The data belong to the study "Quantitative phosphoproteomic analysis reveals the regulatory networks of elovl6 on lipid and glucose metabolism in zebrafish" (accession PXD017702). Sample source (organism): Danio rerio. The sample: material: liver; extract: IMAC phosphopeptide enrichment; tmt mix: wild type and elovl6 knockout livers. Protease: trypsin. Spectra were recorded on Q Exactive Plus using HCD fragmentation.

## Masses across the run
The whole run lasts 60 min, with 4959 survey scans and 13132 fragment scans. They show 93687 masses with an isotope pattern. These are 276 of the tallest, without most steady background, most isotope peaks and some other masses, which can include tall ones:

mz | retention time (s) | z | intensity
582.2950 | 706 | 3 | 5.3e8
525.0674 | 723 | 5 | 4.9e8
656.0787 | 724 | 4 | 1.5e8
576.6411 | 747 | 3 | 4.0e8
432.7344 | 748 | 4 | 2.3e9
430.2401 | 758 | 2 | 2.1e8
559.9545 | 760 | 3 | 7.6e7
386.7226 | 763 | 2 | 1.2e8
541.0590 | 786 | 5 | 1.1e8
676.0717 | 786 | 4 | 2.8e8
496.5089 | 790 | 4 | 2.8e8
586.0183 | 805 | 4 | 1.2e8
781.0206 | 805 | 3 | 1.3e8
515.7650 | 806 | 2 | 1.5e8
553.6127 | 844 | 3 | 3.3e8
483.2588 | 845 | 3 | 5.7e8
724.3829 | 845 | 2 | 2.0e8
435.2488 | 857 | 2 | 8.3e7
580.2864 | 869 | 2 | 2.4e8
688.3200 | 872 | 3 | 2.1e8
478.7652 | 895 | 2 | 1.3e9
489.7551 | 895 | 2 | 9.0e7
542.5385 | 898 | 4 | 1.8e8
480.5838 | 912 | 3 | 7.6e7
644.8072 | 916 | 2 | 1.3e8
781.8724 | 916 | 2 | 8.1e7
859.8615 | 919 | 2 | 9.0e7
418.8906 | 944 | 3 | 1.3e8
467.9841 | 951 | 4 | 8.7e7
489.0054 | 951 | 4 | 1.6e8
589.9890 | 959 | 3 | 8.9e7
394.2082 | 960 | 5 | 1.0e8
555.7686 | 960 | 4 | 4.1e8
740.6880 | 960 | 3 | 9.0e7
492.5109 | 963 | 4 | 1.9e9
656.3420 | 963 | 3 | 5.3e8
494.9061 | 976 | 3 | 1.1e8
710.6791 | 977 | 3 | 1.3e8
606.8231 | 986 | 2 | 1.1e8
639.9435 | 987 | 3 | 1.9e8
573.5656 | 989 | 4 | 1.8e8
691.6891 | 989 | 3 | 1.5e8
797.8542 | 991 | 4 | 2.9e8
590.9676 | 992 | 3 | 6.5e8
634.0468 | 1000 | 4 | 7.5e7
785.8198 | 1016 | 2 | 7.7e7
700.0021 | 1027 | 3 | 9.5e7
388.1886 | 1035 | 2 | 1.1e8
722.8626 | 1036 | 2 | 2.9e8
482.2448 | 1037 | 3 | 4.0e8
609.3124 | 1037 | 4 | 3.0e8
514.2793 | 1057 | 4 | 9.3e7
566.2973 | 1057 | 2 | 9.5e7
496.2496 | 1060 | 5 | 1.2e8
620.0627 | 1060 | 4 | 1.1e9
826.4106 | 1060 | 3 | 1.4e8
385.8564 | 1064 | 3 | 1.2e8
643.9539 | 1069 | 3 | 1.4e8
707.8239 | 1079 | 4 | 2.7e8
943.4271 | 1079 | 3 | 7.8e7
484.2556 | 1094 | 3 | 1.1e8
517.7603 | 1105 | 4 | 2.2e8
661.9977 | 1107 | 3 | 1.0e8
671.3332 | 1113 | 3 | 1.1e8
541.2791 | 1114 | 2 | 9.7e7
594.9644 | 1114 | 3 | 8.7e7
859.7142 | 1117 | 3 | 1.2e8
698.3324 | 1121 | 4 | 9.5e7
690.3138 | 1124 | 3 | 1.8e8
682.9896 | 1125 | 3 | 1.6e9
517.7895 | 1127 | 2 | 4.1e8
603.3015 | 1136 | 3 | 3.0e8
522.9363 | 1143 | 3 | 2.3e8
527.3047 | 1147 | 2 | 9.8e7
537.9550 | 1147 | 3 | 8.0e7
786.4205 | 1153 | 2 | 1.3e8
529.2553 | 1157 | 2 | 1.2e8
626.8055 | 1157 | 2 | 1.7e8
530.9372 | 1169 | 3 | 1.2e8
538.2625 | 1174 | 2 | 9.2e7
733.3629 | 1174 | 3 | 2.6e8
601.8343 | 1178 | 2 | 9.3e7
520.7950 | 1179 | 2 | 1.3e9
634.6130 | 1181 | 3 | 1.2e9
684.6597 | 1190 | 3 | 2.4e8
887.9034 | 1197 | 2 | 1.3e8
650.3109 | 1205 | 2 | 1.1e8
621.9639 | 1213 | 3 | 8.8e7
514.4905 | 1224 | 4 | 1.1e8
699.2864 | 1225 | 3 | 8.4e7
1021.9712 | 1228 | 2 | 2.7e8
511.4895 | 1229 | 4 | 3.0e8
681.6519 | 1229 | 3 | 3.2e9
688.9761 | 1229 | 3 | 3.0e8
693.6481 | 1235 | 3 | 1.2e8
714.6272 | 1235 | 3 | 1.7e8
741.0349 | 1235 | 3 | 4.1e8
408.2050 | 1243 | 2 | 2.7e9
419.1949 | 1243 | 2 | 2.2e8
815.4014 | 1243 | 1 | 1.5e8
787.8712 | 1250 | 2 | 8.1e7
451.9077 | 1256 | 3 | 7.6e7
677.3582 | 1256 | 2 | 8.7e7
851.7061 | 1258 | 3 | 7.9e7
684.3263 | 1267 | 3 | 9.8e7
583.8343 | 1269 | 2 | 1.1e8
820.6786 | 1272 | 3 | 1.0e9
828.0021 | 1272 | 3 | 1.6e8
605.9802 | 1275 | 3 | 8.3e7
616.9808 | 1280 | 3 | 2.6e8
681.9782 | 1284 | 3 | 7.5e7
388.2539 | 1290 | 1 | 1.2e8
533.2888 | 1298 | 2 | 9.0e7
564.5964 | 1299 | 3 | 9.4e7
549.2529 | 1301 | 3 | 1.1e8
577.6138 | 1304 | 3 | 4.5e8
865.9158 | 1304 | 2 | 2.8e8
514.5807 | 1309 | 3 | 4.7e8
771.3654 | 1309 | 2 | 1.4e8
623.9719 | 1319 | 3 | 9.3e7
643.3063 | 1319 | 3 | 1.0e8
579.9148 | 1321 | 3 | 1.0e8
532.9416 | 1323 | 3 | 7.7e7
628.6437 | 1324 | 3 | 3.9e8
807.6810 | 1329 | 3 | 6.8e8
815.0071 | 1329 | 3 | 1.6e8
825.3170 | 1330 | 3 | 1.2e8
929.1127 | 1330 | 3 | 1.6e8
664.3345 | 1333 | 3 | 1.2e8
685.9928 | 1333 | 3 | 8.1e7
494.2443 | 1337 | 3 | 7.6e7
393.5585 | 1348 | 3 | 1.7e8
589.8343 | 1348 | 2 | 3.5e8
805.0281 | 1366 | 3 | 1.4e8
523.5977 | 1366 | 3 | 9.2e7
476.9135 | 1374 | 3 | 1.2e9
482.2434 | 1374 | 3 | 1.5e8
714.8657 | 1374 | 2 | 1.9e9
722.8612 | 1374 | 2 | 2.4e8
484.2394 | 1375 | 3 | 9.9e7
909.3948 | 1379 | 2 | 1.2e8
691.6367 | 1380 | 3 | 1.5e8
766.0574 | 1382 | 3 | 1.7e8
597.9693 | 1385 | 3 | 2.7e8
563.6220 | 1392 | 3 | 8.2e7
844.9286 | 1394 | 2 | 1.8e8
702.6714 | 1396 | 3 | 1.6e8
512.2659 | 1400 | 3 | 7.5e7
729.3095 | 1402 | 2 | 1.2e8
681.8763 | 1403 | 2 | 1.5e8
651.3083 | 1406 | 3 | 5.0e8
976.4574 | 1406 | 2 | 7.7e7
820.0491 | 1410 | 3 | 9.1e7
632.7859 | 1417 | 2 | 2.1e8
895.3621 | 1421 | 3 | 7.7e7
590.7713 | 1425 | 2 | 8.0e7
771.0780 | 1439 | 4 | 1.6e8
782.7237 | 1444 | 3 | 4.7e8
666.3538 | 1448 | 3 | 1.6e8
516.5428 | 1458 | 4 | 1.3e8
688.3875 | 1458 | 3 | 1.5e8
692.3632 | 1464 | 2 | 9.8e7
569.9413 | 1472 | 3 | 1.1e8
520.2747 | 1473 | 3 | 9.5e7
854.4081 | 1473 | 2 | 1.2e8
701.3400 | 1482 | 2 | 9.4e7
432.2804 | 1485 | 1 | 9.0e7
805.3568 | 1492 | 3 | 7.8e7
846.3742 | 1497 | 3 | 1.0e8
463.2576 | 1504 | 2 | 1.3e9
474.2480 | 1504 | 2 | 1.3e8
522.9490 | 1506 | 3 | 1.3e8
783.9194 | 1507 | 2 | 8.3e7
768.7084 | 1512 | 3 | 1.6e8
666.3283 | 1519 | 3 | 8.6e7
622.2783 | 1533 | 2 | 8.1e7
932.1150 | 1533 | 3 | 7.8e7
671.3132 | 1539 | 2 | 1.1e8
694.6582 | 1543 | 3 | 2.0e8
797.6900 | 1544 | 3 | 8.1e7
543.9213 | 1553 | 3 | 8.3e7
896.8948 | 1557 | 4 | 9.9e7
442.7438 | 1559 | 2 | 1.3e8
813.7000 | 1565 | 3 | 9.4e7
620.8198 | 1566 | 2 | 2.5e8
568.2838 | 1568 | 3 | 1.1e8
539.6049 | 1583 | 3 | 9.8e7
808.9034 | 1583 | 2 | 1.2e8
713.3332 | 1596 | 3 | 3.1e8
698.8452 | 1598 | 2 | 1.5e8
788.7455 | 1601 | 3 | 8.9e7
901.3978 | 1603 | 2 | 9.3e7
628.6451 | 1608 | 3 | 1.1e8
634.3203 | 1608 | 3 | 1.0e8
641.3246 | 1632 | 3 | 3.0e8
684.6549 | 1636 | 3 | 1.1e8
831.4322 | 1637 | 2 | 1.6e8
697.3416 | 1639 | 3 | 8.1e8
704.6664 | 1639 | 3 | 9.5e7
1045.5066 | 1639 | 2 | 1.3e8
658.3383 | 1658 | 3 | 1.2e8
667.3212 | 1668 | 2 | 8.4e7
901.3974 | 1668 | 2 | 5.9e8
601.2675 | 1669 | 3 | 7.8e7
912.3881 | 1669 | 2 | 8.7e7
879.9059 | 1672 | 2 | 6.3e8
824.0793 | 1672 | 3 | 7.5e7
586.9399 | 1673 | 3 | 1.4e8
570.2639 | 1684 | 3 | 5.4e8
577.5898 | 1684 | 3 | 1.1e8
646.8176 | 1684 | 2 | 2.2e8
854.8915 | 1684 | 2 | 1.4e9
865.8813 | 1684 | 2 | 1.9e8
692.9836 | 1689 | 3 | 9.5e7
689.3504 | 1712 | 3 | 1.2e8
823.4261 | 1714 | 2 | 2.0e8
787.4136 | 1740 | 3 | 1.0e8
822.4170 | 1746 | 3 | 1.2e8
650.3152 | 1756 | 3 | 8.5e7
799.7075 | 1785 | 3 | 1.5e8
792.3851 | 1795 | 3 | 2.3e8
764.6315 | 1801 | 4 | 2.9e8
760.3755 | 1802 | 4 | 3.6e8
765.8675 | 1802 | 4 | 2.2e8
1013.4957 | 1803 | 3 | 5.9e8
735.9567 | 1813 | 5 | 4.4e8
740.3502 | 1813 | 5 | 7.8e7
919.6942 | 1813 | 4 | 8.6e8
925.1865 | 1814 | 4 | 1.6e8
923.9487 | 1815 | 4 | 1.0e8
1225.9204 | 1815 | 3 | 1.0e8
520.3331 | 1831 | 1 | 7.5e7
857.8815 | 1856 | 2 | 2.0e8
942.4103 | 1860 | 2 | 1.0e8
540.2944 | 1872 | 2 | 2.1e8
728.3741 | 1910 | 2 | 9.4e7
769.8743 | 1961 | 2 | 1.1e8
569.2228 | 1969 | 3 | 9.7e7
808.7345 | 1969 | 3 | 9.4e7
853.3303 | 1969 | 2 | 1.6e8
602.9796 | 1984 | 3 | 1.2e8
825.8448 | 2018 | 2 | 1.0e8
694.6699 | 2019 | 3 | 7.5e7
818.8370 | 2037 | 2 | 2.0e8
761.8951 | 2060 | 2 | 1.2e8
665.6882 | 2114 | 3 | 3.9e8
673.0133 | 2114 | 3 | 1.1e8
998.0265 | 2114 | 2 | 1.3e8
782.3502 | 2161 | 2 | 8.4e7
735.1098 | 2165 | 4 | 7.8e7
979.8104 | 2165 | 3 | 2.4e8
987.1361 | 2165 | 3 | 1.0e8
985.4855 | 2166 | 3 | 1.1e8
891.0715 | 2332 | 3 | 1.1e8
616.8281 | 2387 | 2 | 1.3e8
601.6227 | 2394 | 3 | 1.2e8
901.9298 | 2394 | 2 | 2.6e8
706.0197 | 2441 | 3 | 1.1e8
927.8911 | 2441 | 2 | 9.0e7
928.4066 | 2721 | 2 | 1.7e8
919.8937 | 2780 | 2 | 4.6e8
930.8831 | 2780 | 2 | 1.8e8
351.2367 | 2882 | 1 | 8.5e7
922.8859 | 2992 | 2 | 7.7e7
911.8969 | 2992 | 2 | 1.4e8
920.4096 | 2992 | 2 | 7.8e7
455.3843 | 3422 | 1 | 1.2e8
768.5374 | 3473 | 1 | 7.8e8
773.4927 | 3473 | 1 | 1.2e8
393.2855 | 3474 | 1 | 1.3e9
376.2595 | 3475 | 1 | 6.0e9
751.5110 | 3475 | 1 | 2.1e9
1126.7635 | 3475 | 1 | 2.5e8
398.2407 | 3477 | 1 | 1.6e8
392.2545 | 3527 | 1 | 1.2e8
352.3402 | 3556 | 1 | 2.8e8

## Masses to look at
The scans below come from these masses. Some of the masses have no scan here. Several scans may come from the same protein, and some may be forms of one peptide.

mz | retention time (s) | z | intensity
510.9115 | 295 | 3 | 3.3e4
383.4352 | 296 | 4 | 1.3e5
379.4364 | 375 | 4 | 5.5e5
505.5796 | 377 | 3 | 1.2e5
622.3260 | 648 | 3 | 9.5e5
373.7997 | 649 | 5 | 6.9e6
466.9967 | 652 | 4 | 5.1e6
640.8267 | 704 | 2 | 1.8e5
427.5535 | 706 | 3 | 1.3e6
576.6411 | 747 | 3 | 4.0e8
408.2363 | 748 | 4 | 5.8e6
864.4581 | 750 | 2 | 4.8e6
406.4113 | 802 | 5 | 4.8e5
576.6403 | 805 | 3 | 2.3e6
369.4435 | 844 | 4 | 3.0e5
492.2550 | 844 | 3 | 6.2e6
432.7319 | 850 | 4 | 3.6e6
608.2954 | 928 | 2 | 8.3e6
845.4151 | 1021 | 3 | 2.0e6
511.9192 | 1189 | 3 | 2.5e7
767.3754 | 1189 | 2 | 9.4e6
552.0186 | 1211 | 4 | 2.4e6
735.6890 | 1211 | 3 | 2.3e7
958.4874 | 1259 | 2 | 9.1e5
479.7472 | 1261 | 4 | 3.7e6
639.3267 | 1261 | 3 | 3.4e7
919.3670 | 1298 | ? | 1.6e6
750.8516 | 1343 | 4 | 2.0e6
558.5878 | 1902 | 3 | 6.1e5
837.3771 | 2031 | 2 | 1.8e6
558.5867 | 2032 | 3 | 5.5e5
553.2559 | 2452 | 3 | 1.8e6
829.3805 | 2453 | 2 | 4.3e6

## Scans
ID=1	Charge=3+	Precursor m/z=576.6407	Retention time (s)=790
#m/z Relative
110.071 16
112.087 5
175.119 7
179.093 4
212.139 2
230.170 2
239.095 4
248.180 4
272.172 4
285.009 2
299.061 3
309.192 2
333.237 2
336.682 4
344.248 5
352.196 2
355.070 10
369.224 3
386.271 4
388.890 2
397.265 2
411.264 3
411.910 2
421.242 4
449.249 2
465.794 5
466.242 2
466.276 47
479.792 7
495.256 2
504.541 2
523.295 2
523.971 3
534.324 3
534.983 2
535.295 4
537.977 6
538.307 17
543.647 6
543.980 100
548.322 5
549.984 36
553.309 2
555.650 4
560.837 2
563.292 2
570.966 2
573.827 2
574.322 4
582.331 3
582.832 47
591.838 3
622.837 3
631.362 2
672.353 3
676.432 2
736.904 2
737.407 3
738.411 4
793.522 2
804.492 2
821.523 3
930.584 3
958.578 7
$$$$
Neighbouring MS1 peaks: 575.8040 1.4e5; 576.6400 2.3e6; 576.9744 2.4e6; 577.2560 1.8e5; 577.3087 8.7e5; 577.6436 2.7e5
First choice: [TMT6plex]-RPPLQHHS[Phospho]PPPR
Chance of being right: 0.99
Explained peaks: 175.119: y1+, 272.172: y2+, 369.224: y3+, 466.276: y4+, 386.271: b1+, 821.523: b5+, 411.264: b5++, 958.578: b6+, 479.792: b6++, 548.322: b7++, 352.196: y3-NH3+, 449.249: y4-NH3+, 535.295: y5-H3PO4+, 672.353: y6-H3PO4+, 336.682: y6-H3PO4++, 622.837: y11-H3PO4++, 676.432: b4-NH3+, 804.492: b5-NH3+, 582.832: b8-H3PO4++, 631.362: b9-H3PO4++, 793.522: a5+, 930.584: a6+, 543.980: precursor-H3PO4+++, 570.966: precursor-NH3+++, 110.071: immonium H, 112.087: immonium R-NH3, 230.170: whole tag

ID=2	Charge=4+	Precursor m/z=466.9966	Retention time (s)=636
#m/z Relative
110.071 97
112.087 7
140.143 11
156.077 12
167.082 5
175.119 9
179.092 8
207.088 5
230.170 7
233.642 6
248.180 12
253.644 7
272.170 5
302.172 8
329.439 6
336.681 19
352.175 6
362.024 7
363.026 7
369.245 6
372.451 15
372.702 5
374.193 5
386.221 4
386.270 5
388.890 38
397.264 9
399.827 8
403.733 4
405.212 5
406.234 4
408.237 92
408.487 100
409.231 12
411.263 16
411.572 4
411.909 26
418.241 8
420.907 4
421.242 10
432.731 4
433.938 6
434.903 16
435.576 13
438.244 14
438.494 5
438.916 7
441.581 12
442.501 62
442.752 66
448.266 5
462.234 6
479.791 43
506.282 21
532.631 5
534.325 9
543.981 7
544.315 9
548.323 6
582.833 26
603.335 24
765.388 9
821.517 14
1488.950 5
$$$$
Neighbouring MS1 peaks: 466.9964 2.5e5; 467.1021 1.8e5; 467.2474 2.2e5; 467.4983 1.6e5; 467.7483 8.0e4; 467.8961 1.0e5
Against scan 1, this peptide measures about 137.06 Da heavier. The peaks in common include that scan's b1+, b5+, b5++, b6++ and b7++. Shifted by that mass: that scan's y2+ to 409.231 (y3+ here), y3+ to 506.282 (y4+ here), y4+ to 603.335 (y5+ here).
First choice: [TMT6plex]-RPPLQHHS[Phospho]PPPRH
Chance of being right: 0.99
Explained peaks: 156.077: y1+, 409.231: y3+, 506.282: y4+, 253.644: y4++, 603.335: y5+, 302.172: y5++, 386.270: b1+, 821.517: b5+, 411.263: b5++, 479.791: b6++, 548.323: b7++, 336.681: y6-H3PO4++, 405.212: y7-H3PO4++, 582.833: b8-H3PO4++, 442.501: precursor-H3PO4++++, 448.266: internal PPPR, 110.071: immonium H, 112.087: immonium R-NH3, 230.170: whole tag, 442.752: precursor-H3PO4++++ 13C

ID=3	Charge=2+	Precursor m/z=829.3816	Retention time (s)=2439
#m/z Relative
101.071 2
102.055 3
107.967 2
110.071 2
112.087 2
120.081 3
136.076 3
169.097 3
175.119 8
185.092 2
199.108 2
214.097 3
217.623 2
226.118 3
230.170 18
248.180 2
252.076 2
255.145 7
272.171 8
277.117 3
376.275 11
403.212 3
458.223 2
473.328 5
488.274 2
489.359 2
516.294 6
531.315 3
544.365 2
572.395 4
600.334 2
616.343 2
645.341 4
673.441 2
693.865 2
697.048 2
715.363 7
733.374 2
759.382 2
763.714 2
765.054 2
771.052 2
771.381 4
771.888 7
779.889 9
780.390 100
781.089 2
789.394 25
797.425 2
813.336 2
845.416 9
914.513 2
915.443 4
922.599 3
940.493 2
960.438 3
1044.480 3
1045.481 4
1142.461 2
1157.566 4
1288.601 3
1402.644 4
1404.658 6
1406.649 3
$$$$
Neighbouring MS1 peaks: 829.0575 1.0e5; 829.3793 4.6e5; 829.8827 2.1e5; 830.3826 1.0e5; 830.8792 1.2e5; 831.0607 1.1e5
First choice: [Acetyl]-MK[TMT6plex]S[Phospho]DAEELMPR
Chance of being right: 0.99
Explained peaks: 175.119: y1+, 272.171: y2+, 403.212: y3+, 516.294: y4+, 645.341: y5+, 845.416: y7+, 960.438: y8+, 531.315: b2+, 813.336: b4+, 1142.461: b7+, 255.145: y2-NH3+, 693.865: y10-H3PO4++, 600.334: b3-H3PO4+, 715.363: b4-H3PO4+, 915.443: b6-H3PO4+, 458.223: b6-H3PO4++, 1044.480: b7-H3PO4+, 1157.566: b8-H3PO4+, 1288.601: b9-H3PO4+, 780.390: precursor-H3PO4++, 102.055: immonium E, 112.087: immonium R-NH3, 230.170: whole tag, 1045.481: b7-H3PO4+ 13C

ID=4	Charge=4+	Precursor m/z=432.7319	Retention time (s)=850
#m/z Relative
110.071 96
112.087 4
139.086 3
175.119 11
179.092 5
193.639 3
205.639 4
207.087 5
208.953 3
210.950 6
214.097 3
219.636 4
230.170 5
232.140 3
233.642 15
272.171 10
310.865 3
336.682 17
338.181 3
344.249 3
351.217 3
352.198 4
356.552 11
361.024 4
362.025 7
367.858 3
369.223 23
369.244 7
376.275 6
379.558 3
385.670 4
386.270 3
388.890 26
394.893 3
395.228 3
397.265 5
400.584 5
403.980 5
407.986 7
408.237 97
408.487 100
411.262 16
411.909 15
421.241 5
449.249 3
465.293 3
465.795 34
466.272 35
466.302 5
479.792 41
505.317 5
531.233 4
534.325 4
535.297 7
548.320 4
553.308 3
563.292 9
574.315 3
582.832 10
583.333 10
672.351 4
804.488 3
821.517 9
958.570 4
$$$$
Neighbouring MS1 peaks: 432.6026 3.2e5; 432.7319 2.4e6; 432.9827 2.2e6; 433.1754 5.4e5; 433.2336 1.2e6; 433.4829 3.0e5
Same neutral mass as scan 1, at another charge. Shared peaks include that scan's b5++, b6+, b6++, b7++, y1+, y2+, y3+ and y4+.
First choice: [TMT6plex]-RPPLQHHS[Phospho]PPPR
Chance of being right: 0.99
Explained peaks: 175.119: y1+, 272.171: y2+, 369.223: y3+, 466.272: y4+, 233.642: y4++, 385.670: y6++, 386.270: b1+, 193.639: b1++, 821.517: b5+, 411.262: b5++, 958.570: b6+, 479.792: b6++, 548.320: b7++, 352.198: y3-NH3+, 449.249: y4-NH3+, 535.297: y5-H3PO4+, 672.351: y6-H3PO4+, 336.682: y6-H3PO4++, 804.488: b5-NH3+, 582.832: b8-H3PO4++, 408.237: precursor-H3PO4++++, 110.071: immonium H, 112.087: immonium R-NH3, 230.170: whole tag, 408.487: precursor-H3PO4++++ 13C, 583.333: b8-H3PO4++ 13C

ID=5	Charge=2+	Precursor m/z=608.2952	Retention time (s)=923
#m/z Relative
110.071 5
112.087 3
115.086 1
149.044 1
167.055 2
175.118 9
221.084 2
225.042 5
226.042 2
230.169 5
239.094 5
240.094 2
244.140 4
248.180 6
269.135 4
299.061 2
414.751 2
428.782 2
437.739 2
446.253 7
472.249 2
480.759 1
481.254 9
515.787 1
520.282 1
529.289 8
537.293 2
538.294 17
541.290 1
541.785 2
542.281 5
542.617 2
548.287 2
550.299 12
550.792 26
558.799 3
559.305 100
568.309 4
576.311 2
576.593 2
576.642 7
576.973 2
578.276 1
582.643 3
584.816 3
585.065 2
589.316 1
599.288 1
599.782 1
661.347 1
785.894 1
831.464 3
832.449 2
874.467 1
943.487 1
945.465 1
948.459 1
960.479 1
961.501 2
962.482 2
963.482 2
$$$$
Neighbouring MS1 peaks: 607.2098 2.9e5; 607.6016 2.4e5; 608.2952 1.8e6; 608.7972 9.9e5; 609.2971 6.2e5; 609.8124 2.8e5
First choice: [TMT6plex]-GTSWGRS[Phospho]R
Chance of being right: 0.25
Explained peaks: 175.118: y1+, 661.347: b4+, 874.467: b6+, 437.739: b6++, 244.140: y2-H3PO4+, 943.487: b7-H3PO4+, 472.249: b7-H3PO4++, 559.305: precursor-H3PO4++, 599.288: precursor-H2O++, 599.782: precursor-NH3++, 112.087: immonium R-NH3, 230.169: whole tag

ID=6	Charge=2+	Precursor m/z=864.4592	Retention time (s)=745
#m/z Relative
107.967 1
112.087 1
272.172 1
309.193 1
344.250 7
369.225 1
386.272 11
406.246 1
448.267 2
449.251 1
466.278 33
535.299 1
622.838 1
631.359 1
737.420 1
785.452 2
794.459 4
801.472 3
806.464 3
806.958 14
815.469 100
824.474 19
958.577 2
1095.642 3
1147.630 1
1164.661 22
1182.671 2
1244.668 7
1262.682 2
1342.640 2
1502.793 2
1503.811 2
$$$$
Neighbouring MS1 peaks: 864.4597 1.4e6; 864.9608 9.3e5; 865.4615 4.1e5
Same neutral mass as scan 1, at another charge. Shared peaks include scan 1's b1+, b6+, y2+, y3+ and y4+.
First choice: [TMT6plex]-RPPLQHHS[Phospho]PPPR
Chance of being right: 0.99
Explained peaks: 272.172: y2+, 369.225: y3+, 466.278: y4+, 1342.640: y11+, 386.272: b1+, 958.577: b6+, 1095.642: b7+, 448.267: y4-H2O+, 449.251: y4-NH3+, 535.299: y5-H3PO4+, 1244.668: y11-H3PO4+, 622.838: y11-H3PO4++, 1164.661: b8-H3PO4+, 631.359: b9-H3PO4++, 815.469: precursor-H3PO4++, 112.087: immonium R-NH3

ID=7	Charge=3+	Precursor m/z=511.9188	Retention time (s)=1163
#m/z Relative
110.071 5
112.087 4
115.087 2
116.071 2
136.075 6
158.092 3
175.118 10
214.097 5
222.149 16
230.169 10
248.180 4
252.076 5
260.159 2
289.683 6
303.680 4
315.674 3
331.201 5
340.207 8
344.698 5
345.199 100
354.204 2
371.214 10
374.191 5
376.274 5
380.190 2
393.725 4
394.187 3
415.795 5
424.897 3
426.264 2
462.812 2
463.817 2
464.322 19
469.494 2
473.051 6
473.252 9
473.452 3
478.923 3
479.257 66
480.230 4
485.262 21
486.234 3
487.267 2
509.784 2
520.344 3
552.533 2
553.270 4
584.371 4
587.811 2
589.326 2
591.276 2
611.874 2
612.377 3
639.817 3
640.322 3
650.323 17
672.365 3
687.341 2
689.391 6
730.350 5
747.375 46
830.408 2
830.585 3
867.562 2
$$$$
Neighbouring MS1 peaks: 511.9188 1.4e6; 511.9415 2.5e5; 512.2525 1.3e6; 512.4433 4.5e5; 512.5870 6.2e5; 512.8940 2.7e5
First choice: [TMT6plex]-GRYT[Phospho]PPYQSR
Chance of being right: 0.99
Explained peaks: 175.118: y1+, 553.270: y4+, 650.323: y5+, 747.375: y6+, 374.191: y6++, 222.149: b2++, 303.680: b3++, 394.187: b4++, 158.092: y1-NH3+, 730.350: y6-NH3+, 830.408: y7-H3PO4+, 426.264: b2-NH3+, 589.326: b3-NH3+, 689.391: b4-H3PO4+, 345.199: b4-H3PO4++, 393.725: b5-H3PO4++, 587.811: b8-H3PO4++, 479.257: precursor-H3PO4+++, 486.234: internal PPYQ, 112.087: immonium R-NH3, 136.075: immonium Y, 230.169: whole tag

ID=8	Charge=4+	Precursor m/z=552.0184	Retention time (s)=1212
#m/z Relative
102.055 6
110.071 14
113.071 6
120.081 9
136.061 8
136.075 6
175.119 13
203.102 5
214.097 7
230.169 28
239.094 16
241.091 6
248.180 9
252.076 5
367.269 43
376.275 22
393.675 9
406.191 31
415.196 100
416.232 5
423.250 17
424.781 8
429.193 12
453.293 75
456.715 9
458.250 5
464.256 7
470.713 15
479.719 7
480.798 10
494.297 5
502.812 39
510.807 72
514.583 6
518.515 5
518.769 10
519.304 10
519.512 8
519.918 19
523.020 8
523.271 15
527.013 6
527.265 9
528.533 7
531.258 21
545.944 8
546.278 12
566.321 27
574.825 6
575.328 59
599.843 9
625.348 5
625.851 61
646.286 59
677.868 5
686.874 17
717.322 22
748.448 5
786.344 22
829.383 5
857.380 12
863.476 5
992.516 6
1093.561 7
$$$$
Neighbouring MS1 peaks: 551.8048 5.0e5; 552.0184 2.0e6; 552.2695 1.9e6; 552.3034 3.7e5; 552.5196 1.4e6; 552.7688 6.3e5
First choice: [TMT6plex]-ADDDAS[Phospho]ATEDGDK[TMT6plex]K[TMT6plex]
Chance of being right: 0.99
Explained peaks: 376.275: y1+, 367.269: y2++, 424.781: y3++, 453.293: y4++, 510.807: y5++, 575.328: y6++, 625.851: y7++, 416.232: b2+, 531.258: b3+, 646.286: b4+, 717.322: b5+, 566.321: y6-H2O++, 829.383: y11-NH3++, 786.344: b6-H3PO4+, 857.380: b7-H3PO4+, 102.055: immonium E, 230.169: whole tag

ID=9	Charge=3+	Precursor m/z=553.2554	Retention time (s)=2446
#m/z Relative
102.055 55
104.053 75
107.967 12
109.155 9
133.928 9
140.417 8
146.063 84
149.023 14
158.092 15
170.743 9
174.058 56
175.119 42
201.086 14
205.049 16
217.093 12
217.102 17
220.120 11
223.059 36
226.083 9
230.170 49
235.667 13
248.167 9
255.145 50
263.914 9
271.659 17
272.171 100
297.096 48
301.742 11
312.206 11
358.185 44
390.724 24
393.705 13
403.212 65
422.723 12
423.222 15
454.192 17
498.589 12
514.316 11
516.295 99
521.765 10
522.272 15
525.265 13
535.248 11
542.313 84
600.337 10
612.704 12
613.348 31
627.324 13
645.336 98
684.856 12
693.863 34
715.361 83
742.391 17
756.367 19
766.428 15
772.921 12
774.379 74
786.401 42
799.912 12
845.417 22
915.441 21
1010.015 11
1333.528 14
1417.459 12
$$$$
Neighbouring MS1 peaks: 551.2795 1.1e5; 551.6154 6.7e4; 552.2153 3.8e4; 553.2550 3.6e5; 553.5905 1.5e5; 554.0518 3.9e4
Same neutral mass as scan 3, in a different charge state and at about the same time. Recurring here: scan 3's y1+, y2+, y3+, y4+, y5+ and y7+.
First choice: [Acetyl]-MK[TMT6plex]S[Phospho]DAEELMPR
Chance of being right: 0.99
Explained peaks: 175.119: y1+, 272.171: y2+, 403.212: y3+, 516.295: y4+, 645.336: y5+, 774.379: y6+, 845.417: y7+, 174.058: b1+, 158.092: y1-NH3+, 255.145: y2-NH3+, 627.324: y5-H2O+, 756.367: y6-H2O+, 693.863: y10-H3PO4++, 600.337: b3-H3PO4+, 715.361: b4-H3PO4+, 358.185: b4-H3PO4++, 786.401: b5-H3PO4+, 393.705: b5-H3PO4++, 915.441: b6-H3PO4+, 146.063: a1+, 201.086: internal AE, 525.265: internal K[TMT6plex]S[Phospho], 102.055: immonium E, 104.053: immonium M, 230.170: whole tag

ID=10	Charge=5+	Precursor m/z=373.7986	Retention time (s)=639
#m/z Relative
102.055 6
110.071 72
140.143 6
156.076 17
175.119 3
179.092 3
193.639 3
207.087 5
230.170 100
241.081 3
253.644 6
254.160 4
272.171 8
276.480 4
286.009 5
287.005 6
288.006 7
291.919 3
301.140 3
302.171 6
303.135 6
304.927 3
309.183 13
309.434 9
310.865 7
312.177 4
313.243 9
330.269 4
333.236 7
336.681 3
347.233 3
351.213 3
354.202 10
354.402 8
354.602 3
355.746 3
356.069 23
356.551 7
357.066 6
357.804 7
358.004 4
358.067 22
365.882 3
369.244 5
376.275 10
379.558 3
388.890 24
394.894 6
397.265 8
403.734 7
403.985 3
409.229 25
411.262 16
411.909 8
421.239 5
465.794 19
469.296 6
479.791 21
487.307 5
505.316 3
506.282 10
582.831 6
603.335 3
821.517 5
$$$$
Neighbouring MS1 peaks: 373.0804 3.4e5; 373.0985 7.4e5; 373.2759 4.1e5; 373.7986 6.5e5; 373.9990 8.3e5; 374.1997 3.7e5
Same neutral mass as scan 2, at another charge and at about the same time. Shared peaks include scan 2's b5++, b6++, y1+, y3+, y4+, y4++, y5+ and y5++.
First choice: [TMT6plex]-RPPLQHHS[Phospho]PPPRH
Chance of being right: 0.99
Explained peaks: 156.076: y1+, 312.177: y2+, 409.229: y3+, 506.282: y4+, 253.644: y4++, 603.335: y5+, 302.171: y5++, 303.135: y7+++, 193.639: b1++, 347.233: b4++, 821.517: b5+, 411.262: b5++, 479.791: b6++, 365.882: b7+++, 336.681: y6-H3PO4++, 582.831: b8-H3PO4++, 354.202: precursor-H3PO4^5, 351.213: internal PPR, 110.071: immonium H, 230.170: whole tag, 354.402: precursor-H3PO4^5 13C, 354.602: precursor-H3PO4^5 13C2

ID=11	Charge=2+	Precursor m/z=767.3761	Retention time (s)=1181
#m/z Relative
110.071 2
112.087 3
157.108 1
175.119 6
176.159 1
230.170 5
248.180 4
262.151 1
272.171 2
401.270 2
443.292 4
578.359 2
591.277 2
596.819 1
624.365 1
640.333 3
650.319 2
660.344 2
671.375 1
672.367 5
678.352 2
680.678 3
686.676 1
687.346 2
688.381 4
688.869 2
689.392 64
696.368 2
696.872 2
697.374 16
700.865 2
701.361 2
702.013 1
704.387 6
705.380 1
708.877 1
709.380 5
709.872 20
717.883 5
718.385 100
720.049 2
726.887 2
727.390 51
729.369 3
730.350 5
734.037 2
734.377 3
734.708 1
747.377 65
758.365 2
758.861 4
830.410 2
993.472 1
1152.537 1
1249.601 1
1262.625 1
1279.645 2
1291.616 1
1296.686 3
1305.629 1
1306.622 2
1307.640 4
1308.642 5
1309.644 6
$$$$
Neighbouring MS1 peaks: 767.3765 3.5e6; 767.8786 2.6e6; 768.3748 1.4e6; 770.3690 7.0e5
Same neutral mass as scan 7, in a different charge state and at about the same time. The peaks in common include scan 7's y1+, y5+ and y6+.
First choice: [TMT6plex]-GRYT[Phospho]PPYQSR
Chance of being right: 0.98
Explained peaks: 175.119: y1+, 262.151: y2+, 650.319: y5+, 747.377: y6+, 443.292: b2+, 157.108: y1-H2O+, 729.369: y6-H2O+, 730.350: y6-NH3+, 830.410: y7-H3PO4+, 993.472: y8-H3PO4+, 689.392: b4-H3PO4+, 578.359: a3+, 718.385: precursor-H3PO4++, 758.365: precursor-H2O++, 758.861: precursor-NH3++, 112.087: immonium R-NH3, 230.170: whole tag

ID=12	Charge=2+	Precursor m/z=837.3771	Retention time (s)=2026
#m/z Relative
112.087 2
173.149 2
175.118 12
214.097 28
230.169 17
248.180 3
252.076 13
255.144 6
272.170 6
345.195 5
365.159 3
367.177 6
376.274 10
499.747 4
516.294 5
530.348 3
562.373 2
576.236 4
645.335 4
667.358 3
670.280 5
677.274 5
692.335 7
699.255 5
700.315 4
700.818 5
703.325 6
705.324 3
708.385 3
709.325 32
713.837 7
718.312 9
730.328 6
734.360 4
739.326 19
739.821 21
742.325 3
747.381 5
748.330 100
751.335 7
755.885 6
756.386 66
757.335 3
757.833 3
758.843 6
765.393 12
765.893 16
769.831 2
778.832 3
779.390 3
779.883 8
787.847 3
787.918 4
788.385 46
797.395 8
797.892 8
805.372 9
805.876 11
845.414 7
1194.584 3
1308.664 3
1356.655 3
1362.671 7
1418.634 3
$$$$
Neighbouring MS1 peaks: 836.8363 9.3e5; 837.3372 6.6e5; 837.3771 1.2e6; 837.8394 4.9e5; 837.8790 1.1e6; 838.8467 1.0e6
Relative to scan 3, this peptide measures about 15.99 Da heavier. The peaks in common include scan 3's y1+, y2+, y4+, y5+ and y7+.
First choice: [Acetyl]-M[Oxidation]K[TMT6plex]S[Phospho]DAEELMPR
Chance of being right: 0.99
Explained peaks: 175.118: y1+, 272.170: y2+, 516.294: y4+, 645.335: y5+, 845.414: y7+, 255.144: y2-NH3+, 788.385: precursor-H3PO4++, 805.372: precursor-CH4SO++, 112.087: immonium R-NH3, 230.169: whole tag, 805.876: precursor-CH4SO++ 13C

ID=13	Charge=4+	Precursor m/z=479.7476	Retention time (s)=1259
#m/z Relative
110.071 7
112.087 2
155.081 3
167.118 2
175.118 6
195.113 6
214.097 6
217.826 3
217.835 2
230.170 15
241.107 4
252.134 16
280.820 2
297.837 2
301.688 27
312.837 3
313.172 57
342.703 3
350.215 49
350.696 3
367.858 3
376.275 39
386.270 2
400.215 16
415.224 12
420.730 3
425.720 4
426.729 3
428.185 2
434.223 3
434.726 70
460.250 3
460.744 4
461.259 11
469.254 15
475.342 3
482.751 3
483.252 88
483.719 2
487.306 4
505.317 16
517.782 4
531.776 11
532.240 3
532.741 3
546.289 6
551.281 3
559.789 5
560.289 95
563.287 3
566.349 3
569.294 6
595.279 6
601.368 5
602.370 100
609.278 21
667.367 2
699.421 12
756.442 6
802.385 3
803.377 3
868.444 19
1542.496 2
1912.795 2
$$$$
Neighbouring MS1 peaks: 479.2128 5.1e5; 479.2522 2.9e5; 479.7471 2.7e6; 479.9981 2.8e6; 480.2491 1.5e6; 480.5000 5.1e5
First choice: [TMT6plex]-RPSGGDS[Phospho]PPGPPEK[TMT6plex]
Chance of being right: 0.99
Explained peaks: 376.275: y1+, 505.317: y2+, 602.370: y3+, 301.688: y3++, 699.421: y4+, 350.215: y4++, 756.442: y5+, 386.270: b1+, 342.703: b5++, 400.215: b6++, 483.719: b7++, 532.240: b8++, 609.278: b10++, 487.306: y2-H2O+, 667.367: b5-NH3+, 868.444: b7-H3PO4+, 434.726: b7-H3PO4++, 483.252: b8-H3PO4++, 531.776: b9-H3PO4++, 560.289: b10-H3PO4++, 155.081: internal PG, 167.118: internal PP-CO, 195.113: internal PP, 252.134: internal PPG, 112.087: immonium R-NH3, 230.170: whole tag, 532.741: b8++ 13C

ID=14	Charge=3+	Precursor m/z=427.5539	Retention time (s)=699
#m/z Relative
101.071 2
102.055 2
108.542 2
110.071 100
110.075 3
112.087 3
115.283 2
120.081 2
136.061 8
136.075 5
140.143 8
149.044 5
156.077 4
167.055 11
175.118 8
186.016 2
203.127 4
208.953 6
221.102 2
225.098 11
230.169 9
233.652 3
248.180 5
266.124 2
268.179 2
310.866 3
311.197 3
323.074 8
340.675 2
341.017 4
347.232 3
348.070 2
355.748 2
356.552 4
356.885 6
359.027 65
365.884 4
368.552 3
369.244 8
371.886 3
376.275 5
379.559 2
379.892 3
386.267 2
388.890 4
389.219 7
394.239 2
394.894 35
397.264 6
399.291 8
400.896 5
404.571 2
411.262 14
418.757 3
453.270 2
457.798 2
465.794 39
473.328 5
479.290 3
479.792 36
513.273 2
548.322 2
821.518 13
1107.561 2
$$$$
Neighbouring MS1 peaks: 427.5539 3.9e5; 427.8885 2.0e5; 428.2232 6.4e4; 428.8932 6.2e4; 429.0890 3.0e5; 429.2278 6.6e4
Compared with scan 4, this peptide measures about 447.26 Da lighter. Recurring here: scan 4's b1+, b5+, b5++, b6++ and b7++.
First choice: [TMT6plex]-RPPLQHHS[Phospho]
Chance of being right: 0.95
Explained peaks: 186.016: y1+, 323.074: y2+, 386.267: b1+, 347.232: b4++, 821.518: b5+, 411.262: b5++, 479.792: b6++, 548.322: b7++, 225.098: y2-H3PO4+, 233.652: b2-NH3++, 394.894: precursor-H3PO4+++, 266.124: internal QH, 101.071: immonium Q, 110.071: immonium H, 112.087: immonium R-NH3, 230.169: whole tag

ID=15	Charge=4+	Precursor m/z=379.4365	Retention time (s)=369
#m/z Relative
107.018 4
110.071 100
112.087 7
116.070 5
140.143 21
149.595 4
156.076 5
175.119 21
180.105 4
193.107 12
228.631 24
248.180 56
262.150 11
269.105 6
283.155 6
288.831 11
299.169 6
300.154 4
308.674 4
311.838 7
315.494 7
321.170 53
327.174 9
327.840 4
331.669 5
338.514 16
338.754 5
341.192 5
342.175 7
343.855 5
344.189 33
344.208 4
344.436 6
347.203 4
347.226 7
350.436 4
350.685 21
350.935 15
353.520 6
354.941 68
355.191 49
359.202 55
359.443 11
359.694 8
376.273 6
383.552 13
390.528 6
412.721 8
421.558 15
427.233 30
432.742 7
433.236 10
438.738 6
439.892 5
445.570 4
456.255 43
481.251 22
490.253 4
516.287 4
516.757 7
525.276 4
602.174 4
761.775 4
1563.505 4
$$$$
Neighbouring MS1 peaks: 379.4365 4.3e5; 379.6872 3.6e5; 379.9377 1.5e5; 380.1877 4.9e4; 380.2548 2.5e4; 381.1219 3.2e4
First choice: [TMT6plex]-HMTRHS[Phospho]PPSR
Chance of being right: 0.95
Explained peaks: 175.119: y1+, 262.150: y2+, 359.202: y3+, 180.105: y3++, 456.255: y4+, 228.631: y4++, 341.192: y3-H2O+, 342.175: y3-NH3+, 525.276: y5-H3PO4+, 331.669: y6-H3PO4++, 481.251: b6-H3PO4++, 354.941: precursor-H3PO4++++, 110.071: immonium H, 112.087: immonium R-NH3, 355.191: precursor-H3PO4++++ 13C

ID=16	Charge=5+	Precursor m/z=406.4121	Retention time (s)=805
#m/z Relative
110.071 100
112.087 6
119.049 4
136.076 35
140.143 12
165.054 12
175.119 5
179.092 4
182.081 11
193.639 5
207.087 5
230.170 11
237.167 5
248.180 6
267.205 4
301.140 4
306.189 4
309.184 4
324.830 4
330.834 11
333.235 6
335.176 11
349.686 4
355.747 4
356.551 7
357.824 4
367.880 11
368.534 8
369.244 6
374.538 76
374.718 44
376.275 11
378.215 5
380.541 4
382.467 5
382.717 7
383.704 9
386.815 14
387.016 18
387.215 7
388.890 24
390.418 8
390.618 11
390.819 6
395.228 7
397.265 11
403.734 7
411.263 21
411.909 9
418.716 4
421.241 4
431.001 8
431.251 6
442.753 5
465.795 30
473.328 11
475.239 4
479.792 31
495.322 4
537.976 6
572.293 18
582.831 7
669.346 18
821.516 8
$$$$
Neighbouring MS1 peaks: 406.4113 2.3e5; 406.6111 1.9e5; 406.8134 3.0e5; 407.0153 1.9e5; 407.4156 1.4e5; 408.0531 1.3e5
Relative to scan 2, this peptide measures about 163.07 Da heavier. Shared peaks include scan 2's b5+, b5++ and b6++. Shifted by that mass, divided by the ion's charge: scan 2's y3+ to 572.293 (y4+ here), y4+ to 669.346 (y5+ here), y4++ to 335.176 (y5++ here), y5++ to 383.704 (y6++ here).
First choice: [TMT6plex]-RPPLQHHS[Phospho]PPPRHY
Chance of being right: 0.99
Explained peaks: 182.081: y1+, 475.239: y3+, 572.293: y4+, 669.346: y5+, 335.176: y5++, 383.704: y6++, 193.639: b1++, 821.516: b5+, 411.263: b5++, 479.792: b6++, 582.831: b8-H3PO4++, 386.815: precursor-H3PO4^5, 110.071: immonium H, 112.087: immonium R-NH3, 136.076: immonium Y, 230.170: whole tag, 387.016: precursor-H3PO4^5 13C, 387.215: precursor-H3PO4^5 13C2

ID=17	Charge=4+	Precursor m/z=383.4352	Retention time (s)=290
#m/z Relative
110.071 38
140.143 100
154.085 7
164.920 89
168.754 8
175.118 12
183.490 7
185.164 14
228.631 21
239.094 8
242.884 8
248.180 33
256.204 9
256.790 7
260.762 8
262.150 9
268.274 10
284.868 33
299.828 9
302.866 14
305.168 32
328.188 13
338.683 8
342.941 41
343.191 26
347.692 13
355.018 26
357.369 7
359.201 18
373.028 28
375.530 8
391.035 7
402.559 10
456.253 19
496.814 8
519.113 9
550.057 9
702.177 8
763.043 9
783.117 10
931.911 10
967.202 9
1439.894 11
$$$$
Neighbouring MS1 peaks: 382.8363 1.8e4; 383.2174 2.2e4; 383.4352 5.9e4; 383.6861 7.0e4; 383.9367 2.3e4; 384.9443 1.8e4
Against scan 15, the neutral mass is about 15.99 Da heavier. Shared peaks include that scan's y1+, y2+, y3+, y4+ and y4++.
First choice: [TMT6plex]-HM[Oxidation]TRHS[Phospho]PPSR
Chance of being right: 0.85
Explained peaks: 175.118: y1+, 262.150: y2+, 359.201: y3+, 456.253: y4+, 228.631: y4++, 110.071: immonium H

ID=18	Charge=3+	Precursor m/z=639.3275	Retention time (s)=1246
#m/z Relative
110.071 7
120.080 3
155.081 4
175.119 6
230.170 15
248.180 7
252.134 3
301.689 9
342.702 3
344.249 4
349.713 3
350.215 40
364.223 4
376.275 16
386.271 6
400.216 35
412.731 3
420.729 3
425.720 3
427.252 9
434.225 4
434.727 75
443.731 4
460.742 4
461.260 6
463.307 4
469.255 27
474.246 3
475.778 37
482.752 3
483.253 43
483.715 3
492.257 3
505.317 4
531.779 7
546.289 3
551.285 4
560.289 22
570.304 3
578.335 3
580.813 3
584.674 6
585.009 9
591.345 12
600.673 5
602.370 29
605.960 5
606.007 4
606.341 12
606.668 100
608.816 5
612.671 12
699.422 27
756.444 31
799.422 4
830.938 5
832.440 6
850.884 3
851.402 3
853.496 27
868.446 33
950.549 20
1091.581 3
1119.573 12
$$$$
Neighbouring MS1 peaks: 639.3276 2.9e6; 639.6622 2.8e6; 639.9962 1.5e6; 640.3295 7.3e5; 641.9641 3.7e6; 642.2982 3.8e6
Same neutral mass as scan 13, at another charge and at about the same time. Recurring here: scan 13's b7++, y1+, y2+, y3+, y3++, y4+, y4++ and y5+.
First choice: [TMT6plex]-RPSGGDS[Phospho]PPGPPEK[TMT6plex]
Chance of being right: 0.99
Explained peaks: 376.275: y1+, 505.317: y2+, 602.370: y3+, 301.689: y3++, 699.422: y4+, 350.215: y4++, 756.444: y5+, 853.496: y6+, 427.252: y6++, 950.549: y7+, 475.778: y7++, 386.271: b1+, 342.702: b5++, 799.422: b6+, 400.216: b6++, 483.715: b7++, 868.446: b7-H3PO4+, 434.727: b7-H3PO4++, 483.253: b8-H3PO4++, 531.779: b9-H3PO4++, 1119.573: b10-H3PO4+, 560.289: b10-H3PO4++, 608.816: b11-H3PO4++, 606.668: precursor-H3PO4+++, 155.081: internal PG, 252.134: internal PPG, 230.170: whole tag

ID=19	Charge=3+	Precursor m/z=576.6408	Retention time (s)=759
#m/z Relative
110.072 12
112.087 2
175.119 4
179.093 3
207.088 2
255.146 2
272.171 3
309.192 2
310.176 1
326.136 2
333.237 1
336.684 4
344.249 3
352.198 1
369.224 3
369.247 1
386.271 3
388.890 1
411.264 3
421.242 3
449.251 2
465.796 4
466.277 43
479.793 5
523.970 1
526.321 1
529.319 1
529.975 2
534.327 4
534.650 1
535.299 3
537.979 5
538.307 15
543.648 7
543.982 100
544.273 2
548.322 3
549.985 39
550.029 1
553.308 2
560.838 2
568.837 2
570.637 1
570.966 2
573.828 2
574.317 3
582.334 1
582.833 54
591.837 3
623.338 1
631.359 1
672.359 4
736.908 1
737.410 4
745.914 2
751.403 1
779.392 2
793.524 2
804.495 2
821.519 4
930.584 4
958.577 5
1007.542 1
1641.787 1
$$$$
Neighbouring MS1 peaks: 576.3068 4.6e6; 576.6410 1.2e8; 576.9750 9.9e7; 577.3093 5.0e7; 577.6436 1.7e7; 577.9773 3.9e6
Same precursor as scan 1. The peaks in common include that scan's b5++, b6+, b6++, b7++, y1+, y2+, y3+ and y4+.
First choice: [TMT6plex]-RPPLQHHS[Phospho]PPPR
Chance of being right: 0.99
Explained peaks: 175.119: y1+, 272.171: y2+, 369.224: y3+, 466.277: y4+, 386.271: b1+, 821.519: b5+, 411.264: b5++, 958.577: b6+, 479.793: b6++, 548.322: b7++, 255.146: y2-NH3+, 352.198: y3-NH3+, 449.251: y4-NH3+, 535.299: y5-H3PO4+, 672.359: y6-H3PO4+, 336.684: y6-H3PO4++, 804.495: b5-NH3+, 582.833: b8-H3PO4++, 631.359: b9-H3PO4++, 793.524: a5+, 930.584: a6+, 543.982: precursor-H3PO4+++, 570.637: precursor-H2O+++, 570.966: precursor-NH3+++, 110.072: immonium H, 112.087: immonium R-NH3

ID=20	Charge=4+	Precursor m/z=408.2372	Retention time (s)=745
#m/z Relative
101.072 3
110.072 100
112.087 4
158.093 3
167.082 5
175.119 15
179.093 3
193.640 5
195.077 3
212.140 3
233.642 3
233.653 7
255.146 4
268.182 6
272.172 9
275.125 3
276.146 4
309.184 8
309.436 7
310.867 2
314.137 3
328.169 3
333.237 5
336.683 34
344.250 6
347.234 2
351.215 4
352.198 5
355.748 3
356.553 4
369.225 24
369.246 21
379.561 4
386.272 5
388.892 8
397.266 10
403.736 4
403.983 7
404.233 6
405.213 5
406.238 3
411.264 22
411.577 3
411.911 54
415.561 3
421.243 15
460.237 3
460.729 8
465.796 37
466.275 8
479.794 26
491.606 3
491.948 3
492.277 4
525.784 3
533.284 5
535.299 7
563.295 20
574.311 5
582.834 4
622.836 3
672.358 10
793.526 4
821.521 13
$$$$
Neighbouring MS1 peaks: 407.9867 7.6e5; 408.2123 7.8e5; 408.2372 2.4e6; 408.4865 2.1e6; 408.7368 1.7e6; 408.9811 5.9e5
Compared with scan 4, this peptide measures about 97.98 Da lighter. Recurring here: scan 4's b5+, b5++, b6++, y1+, y2+, y3+, y4+ and y4++. Moved by the same mass, divided by the ion's charge: that scan's y6++ to 336.683.
First choice: [TMT6plex]-RPPLQHHS[Dehydrated]PPPR
Chance of being right: 0.90
Explained peaks: 175.119: y1+, 272.172: y2+, 369.225: y3+, 466.275: y4+, 233.642: y4++, 535.299: y5+, 672.358: y6+, 336.683: y6++, 405.213: y7++, 525.784: y9++, 574.311: y10++, 622.836: y11++, 415.561: y11+++, 386.272: b1+, 193.640: b1++, 347.234: b4++, 821.521: b5+, 411.264: b5++, 479.794: b6++, 582.834: b8++, 388.892: b8+++, 421.243: b9+++, 158.093: y1-NH3+, 255.146: y2-NH3+, 351.215: y3-H2O+, 352.198: y3-NH3+, 328.169: y6-NH3++, 460.237: y8-H2O++, 460.729: y8-NH3++, 233.653: b2-NH3++, 793.526: a5+, 403.736: precursor-H2O++++, 403.983: precursor-NH3++++, 167.082: internal S[Dehydrated]P, 275.125: internal HH, 101.072: immonium Q, 110.072: immonium H, 112.087: immonium R-NH3, 404.233: precursor-NH3++++ 13C

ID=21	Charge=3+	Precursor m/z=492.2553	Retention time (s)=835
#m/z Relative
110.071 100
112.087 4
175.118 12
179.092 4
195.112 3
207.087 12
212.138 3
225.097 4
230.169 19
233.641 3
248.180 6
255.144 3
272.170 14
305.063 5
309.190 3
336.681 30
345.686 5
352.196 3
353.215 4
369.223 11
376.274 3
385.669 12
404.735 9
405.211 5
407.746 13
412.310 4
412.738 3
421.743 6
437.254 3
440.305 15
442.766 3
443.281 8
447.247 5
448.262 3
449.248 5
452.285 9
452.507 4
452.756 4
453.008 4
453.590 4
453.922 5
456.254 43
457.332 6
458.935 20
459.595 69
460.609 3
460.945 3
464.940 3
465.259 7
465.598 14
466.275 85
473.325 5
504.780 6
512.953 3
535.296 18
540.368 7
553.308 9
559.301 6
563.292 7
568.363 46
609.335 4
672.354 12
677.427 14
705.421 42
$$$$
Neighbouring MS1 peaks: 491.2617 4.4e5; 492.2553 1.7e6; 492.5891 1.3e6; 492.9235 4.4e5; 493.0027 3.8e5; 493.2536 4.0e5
Compared with scan 4, this peptide measures about 253.15 Da lighter. Shared peaks include scan 4's y1+, y2+, y3+, y4+, y4++ and y6++. Moved by the same mass, divided by the ion's charge: scan 4's b5+ to 568.363 (b3+ here), b6+ to 705.421 (b4+ here), b6++ to 353.215 (b4++ here), b7++ to 421.743 (b5++ here).
First choice: [TMT6plex]-PLQHHS[Phospho]PPPR
Chance of being right: 0.99
Explained peaks: 175.118: y1+, 272.170: y2+, 369.223: y3+, 466.275: y4+, 233.641: y4++, 385.669: y6++, 440.305: b2+, 568.363: b3+, 705.421: b4+, 353.215: b4++, 421.743: b5++, 255.144: y2-NH3+, 352.196: y3-NH3+, 448.262: y4-H2O+, 449.248: y4-NH3+, 535.296: y5-H3PO4+, 672.354: y6-H3PO4+, 336.681: y6-H3PO4++, 405.211: y7-H3PO4++, 412.738: b5-H2O++, 456.254: b6-H3PO4++, 504.780: b7-H3PO4++, 553.308: b8-H3PO4++, 412.310: a2+, 540.368: a3+, 677.427: a4+, 459.595: precursor-H3PO4+++, 195.112: internal PP, 305.063: internal HS[Phospho], 110.071: immonium H, 112.087: immonium R-NH3, 230.169: whole tag

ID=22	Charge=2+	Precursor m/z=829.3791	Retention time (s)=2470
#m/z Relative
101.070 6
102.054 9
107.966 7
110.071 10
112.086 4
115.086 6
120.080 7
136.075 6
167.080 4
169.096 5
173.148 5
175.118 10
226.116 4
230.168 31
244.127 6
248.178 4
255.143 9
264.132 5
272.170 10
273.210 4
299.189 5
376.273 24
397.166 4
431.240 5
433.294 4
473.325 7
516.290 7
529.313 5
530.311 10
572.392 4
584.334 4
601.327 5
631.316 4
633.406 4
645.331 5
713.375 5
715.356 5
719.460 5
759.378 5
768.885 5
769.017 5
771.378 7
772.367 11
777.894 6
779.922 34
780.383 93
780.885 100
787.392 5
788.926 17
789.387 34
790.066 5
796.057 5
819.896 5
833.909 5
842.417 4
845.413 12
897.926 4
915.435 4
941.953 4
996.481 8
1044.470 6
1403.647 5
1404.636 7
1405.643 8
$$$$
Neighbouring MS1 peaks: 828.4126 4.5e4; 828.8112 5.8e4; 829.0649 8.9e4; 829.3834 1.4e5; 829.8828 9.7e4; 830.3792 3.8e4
Same neutral mass as scan 9, in a different charge state and at about the same time. Recurring here: that scan's y1+, y2+, y4+, y5+ and y7+.
First choice: [Acetyl]-MK[TMT6plex]S[Phospho]DAEELMPR
Chance of being right: 0.99
Explained peaks: 175.118: y1+, 272.170: y2+, 516.290: y4+, 645.331: y5+, 845.413: y7+, 255.143: y2-NH3+, 715.356: b4-H3PO4+, 915.435: b6-H3PO4+, 1044.470: b7-H3PO4+, 780.383: precursor-H3PO4++, 102.054: immonium E, 112.086: immonium R-NH3, 230.168: whole tag, 780.885: precursor-H3PO4++ 13C

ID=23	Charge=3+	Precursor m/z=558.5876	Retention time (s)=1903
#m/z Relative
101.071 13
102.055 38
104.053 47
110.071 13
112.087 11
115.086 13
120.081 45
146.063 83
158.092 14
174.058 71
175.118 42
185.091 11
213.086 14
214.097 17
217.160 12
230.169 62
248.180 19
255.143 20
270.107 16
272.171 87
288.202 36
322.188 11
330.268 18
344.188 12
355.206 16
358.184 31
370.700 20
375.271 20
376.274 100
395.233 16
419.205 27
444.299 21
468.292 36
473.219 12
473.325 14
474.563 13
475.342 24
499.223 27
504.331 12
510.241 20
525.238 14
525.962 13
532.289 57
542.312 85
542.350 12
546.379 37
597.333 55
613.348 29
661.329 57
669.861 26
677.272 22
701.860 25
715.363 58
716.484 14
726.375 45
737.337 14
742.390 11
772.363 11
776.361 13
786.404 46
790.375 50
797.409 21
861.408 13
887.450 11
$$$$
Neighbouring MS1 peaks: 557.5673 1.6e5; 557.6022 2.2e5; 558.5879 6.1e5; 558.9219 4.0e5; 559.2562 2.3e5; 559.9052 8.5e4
Against scan 3, the neutral mass is about 15.99 Da heavier. Shared peaks include that scan's y1+ and y2+. Moved by the same mass: that scan's y3+ to 419.205, y4+ to 532.289, y5+ to 661.329, y7+ to 861.408.
First choice: [Acetyl]-MK[TMT6plex]S[Phospho]DAEELM[Oxidation]PR
Chance of being right: 0.99
Explained peaks: 175.118: y1+, 272.171: y2+, 419.205: y3+, 532.289: y4+, 661.329: y5+, 790.375: y6+, 861.408: y7+, 174.058: b1+, 158.092: y1-NH3+, 255.143: y2-NH3+, 355.206: y3-CH4SO+, 468.292: y4-CH4SO+, 597.333: y5-CH4SO+, 726.375: y6-CH4SO+, 772.363: y6-H2O+, 797.409: y7-CH4SO+, 701.860: y10-H3PO4++, 715.363: b4-H3PO4+, 358.184: b4-H3PO4++, 786.404: b5-H3PO4+, 146.063: a1+, 102.055: immonium E, 104.053: immonium M, 112.087: immonium R-NH3, 230.169: whole tag

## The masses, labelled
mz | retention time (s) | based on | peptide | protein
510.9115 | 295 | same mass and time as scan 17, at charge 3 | [TMT6plex]-HM[Oxidation]TRHS[Phospho]PPSR | srsf9
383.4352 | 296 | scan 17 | [TMT6plex]-HM[Oxidation]TRHS[Phospho]PPSR | srsf9
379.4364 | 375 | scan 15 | [TMT6plex]-HMTRHS[Phospho]PPSR | srsf9
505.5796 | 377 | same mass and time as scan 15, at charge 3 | [TMT6plex]-HMTRHS[Phospho]PPSR | srsf9
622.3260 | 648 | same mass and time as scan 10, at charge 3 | [TMT6plex]-RPPLQHHS[Phospho]PPPRH | srsf9
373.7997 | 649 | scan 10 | [TMT6plex]-RPPLQHHS[Phospho]PPPRH | srsf9
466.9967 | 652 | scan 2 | [TMT6plex]-RPPLQHHS[Phospho]PPPRH | srsf9
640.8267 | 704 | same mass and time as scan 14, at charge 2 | [TMT6plex]-RPPLQHHS[Phospho] | srsf9
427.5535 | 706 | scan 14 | [TMT6plex]-RPPLQHHS[Phospho] | srsf9
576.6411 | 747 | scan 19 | [TMT6plex]-RPPLQHHS[Phospho]PPPR | srsf9
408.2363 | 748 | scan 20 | [TMT6plex]-RPPLQHHS[Dehydrated]PPPR | srsf9
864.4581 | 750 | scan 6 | [TMT6plex]-RPPLQHHS[Phospho]PPPR | srsf9
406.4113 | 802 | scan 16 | [TMT6plex]-RPPLQHHS[Phospho]PPPRHY | srsf9
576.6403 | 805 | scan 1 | [TMT6plex]-RPPLQHHS[Phospho]PPPR | srsf9
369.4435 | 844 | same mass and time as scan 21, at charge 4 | [TMT6plex]-PLQHHS[Phospho]PPPR | srsf9
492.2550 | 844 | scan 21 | [TMT6plex]-PLQHHS[Phospho]PPPR | srsf9
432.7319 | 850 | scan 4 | [TMT6plex]-RPPLQHHS[Phospho]PPPR | srsf9
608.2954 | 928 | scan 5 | [TMT6plex]-GTSWGRS[Phospho]R (only a guess) | srsf9, if the peptide is right
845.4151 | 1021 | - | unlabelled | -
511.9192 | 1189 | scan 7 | [TMT6plex]-GRYT[Phospho]PPYQSR | srsf9
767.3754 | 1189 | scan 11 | [TMT6plex]-GRYT[Phospho]PPYQSR | srsf9
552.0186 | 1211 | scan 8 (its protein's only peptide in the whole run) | [TMT6plex]-ADDDAS[Phospho]ATEDGDK[TMT6plex]K[TMT6plex] | hmgn1b (rests on one peptide)
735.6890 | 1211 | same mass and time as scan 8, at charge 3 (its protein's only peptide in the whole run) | [TMT6plex]-ADDDAS[Phospho]ATEDGDK[TMT6plex]K[TMT6plex] | hmgn1b (rests on one peptide)
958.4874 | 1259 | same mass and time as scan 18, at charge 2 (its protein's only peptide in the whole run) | [TMT6plex]-RPSGGDS[Phospho]PPGPPEK[TMT6plex] | rnf40 (rests on one peptide)
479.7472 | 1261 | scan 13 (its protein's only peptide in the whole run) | [TMT6plex]-RPSGGDS[Phospho]PPGPPEK[TMT6plex] | rnf40 (rests on one peptide)
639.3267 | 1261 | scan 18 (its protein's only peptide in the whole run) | [TMT6plex]-RPSGGDS[Phospho]PPGPPEK[TMT6plex] | rnf40 (rests on one peptide)
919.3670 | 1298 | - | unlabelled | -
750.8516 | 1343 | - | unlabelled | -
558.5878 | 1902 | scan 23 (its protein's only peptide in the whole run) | [Acetyl]-MK[TMT6plex]S[Phospho]DAEELM[Oxidation]PR | gemin2 (rests on one peptide)
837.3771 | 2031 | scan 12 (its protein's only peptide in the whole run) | [Acetyl]-M[Oxidation]K[TMT6plex]S[Phospho]DAEELMPR | gemin2 (rests on one peptide)
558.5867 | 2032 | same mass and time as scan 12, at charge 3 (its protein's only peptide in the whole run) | [Acetyl]-M[Oxidation]K[TMT6plex]S[Phospho]DAEELMPR | gemin2 (rests on one peptide)
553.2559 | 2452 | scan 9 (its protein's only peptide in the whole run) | [Acetyl]-MK[TMT6plex]S[Phospho]DAEELMPR | gemin2 (rests on one peptide)
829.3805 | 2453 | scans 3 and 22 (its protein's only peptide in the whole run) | [Acetyl]-MK[TMT6plex]S[Phospho]DAEELMPR | gemin2 (rests on one peptide)

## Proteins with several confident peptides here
- Scans 1, 2, 4, 6, 7, 10, 11, 14, 15, 16, 17, 19, 20 and 21: 7 peptides of Serine/arginine-rich splicing factor 9 (srsf9, F1QVC6). These scans cover residues 199-208 and 221-244 of its 245 residues. Scan 5 may belong here too.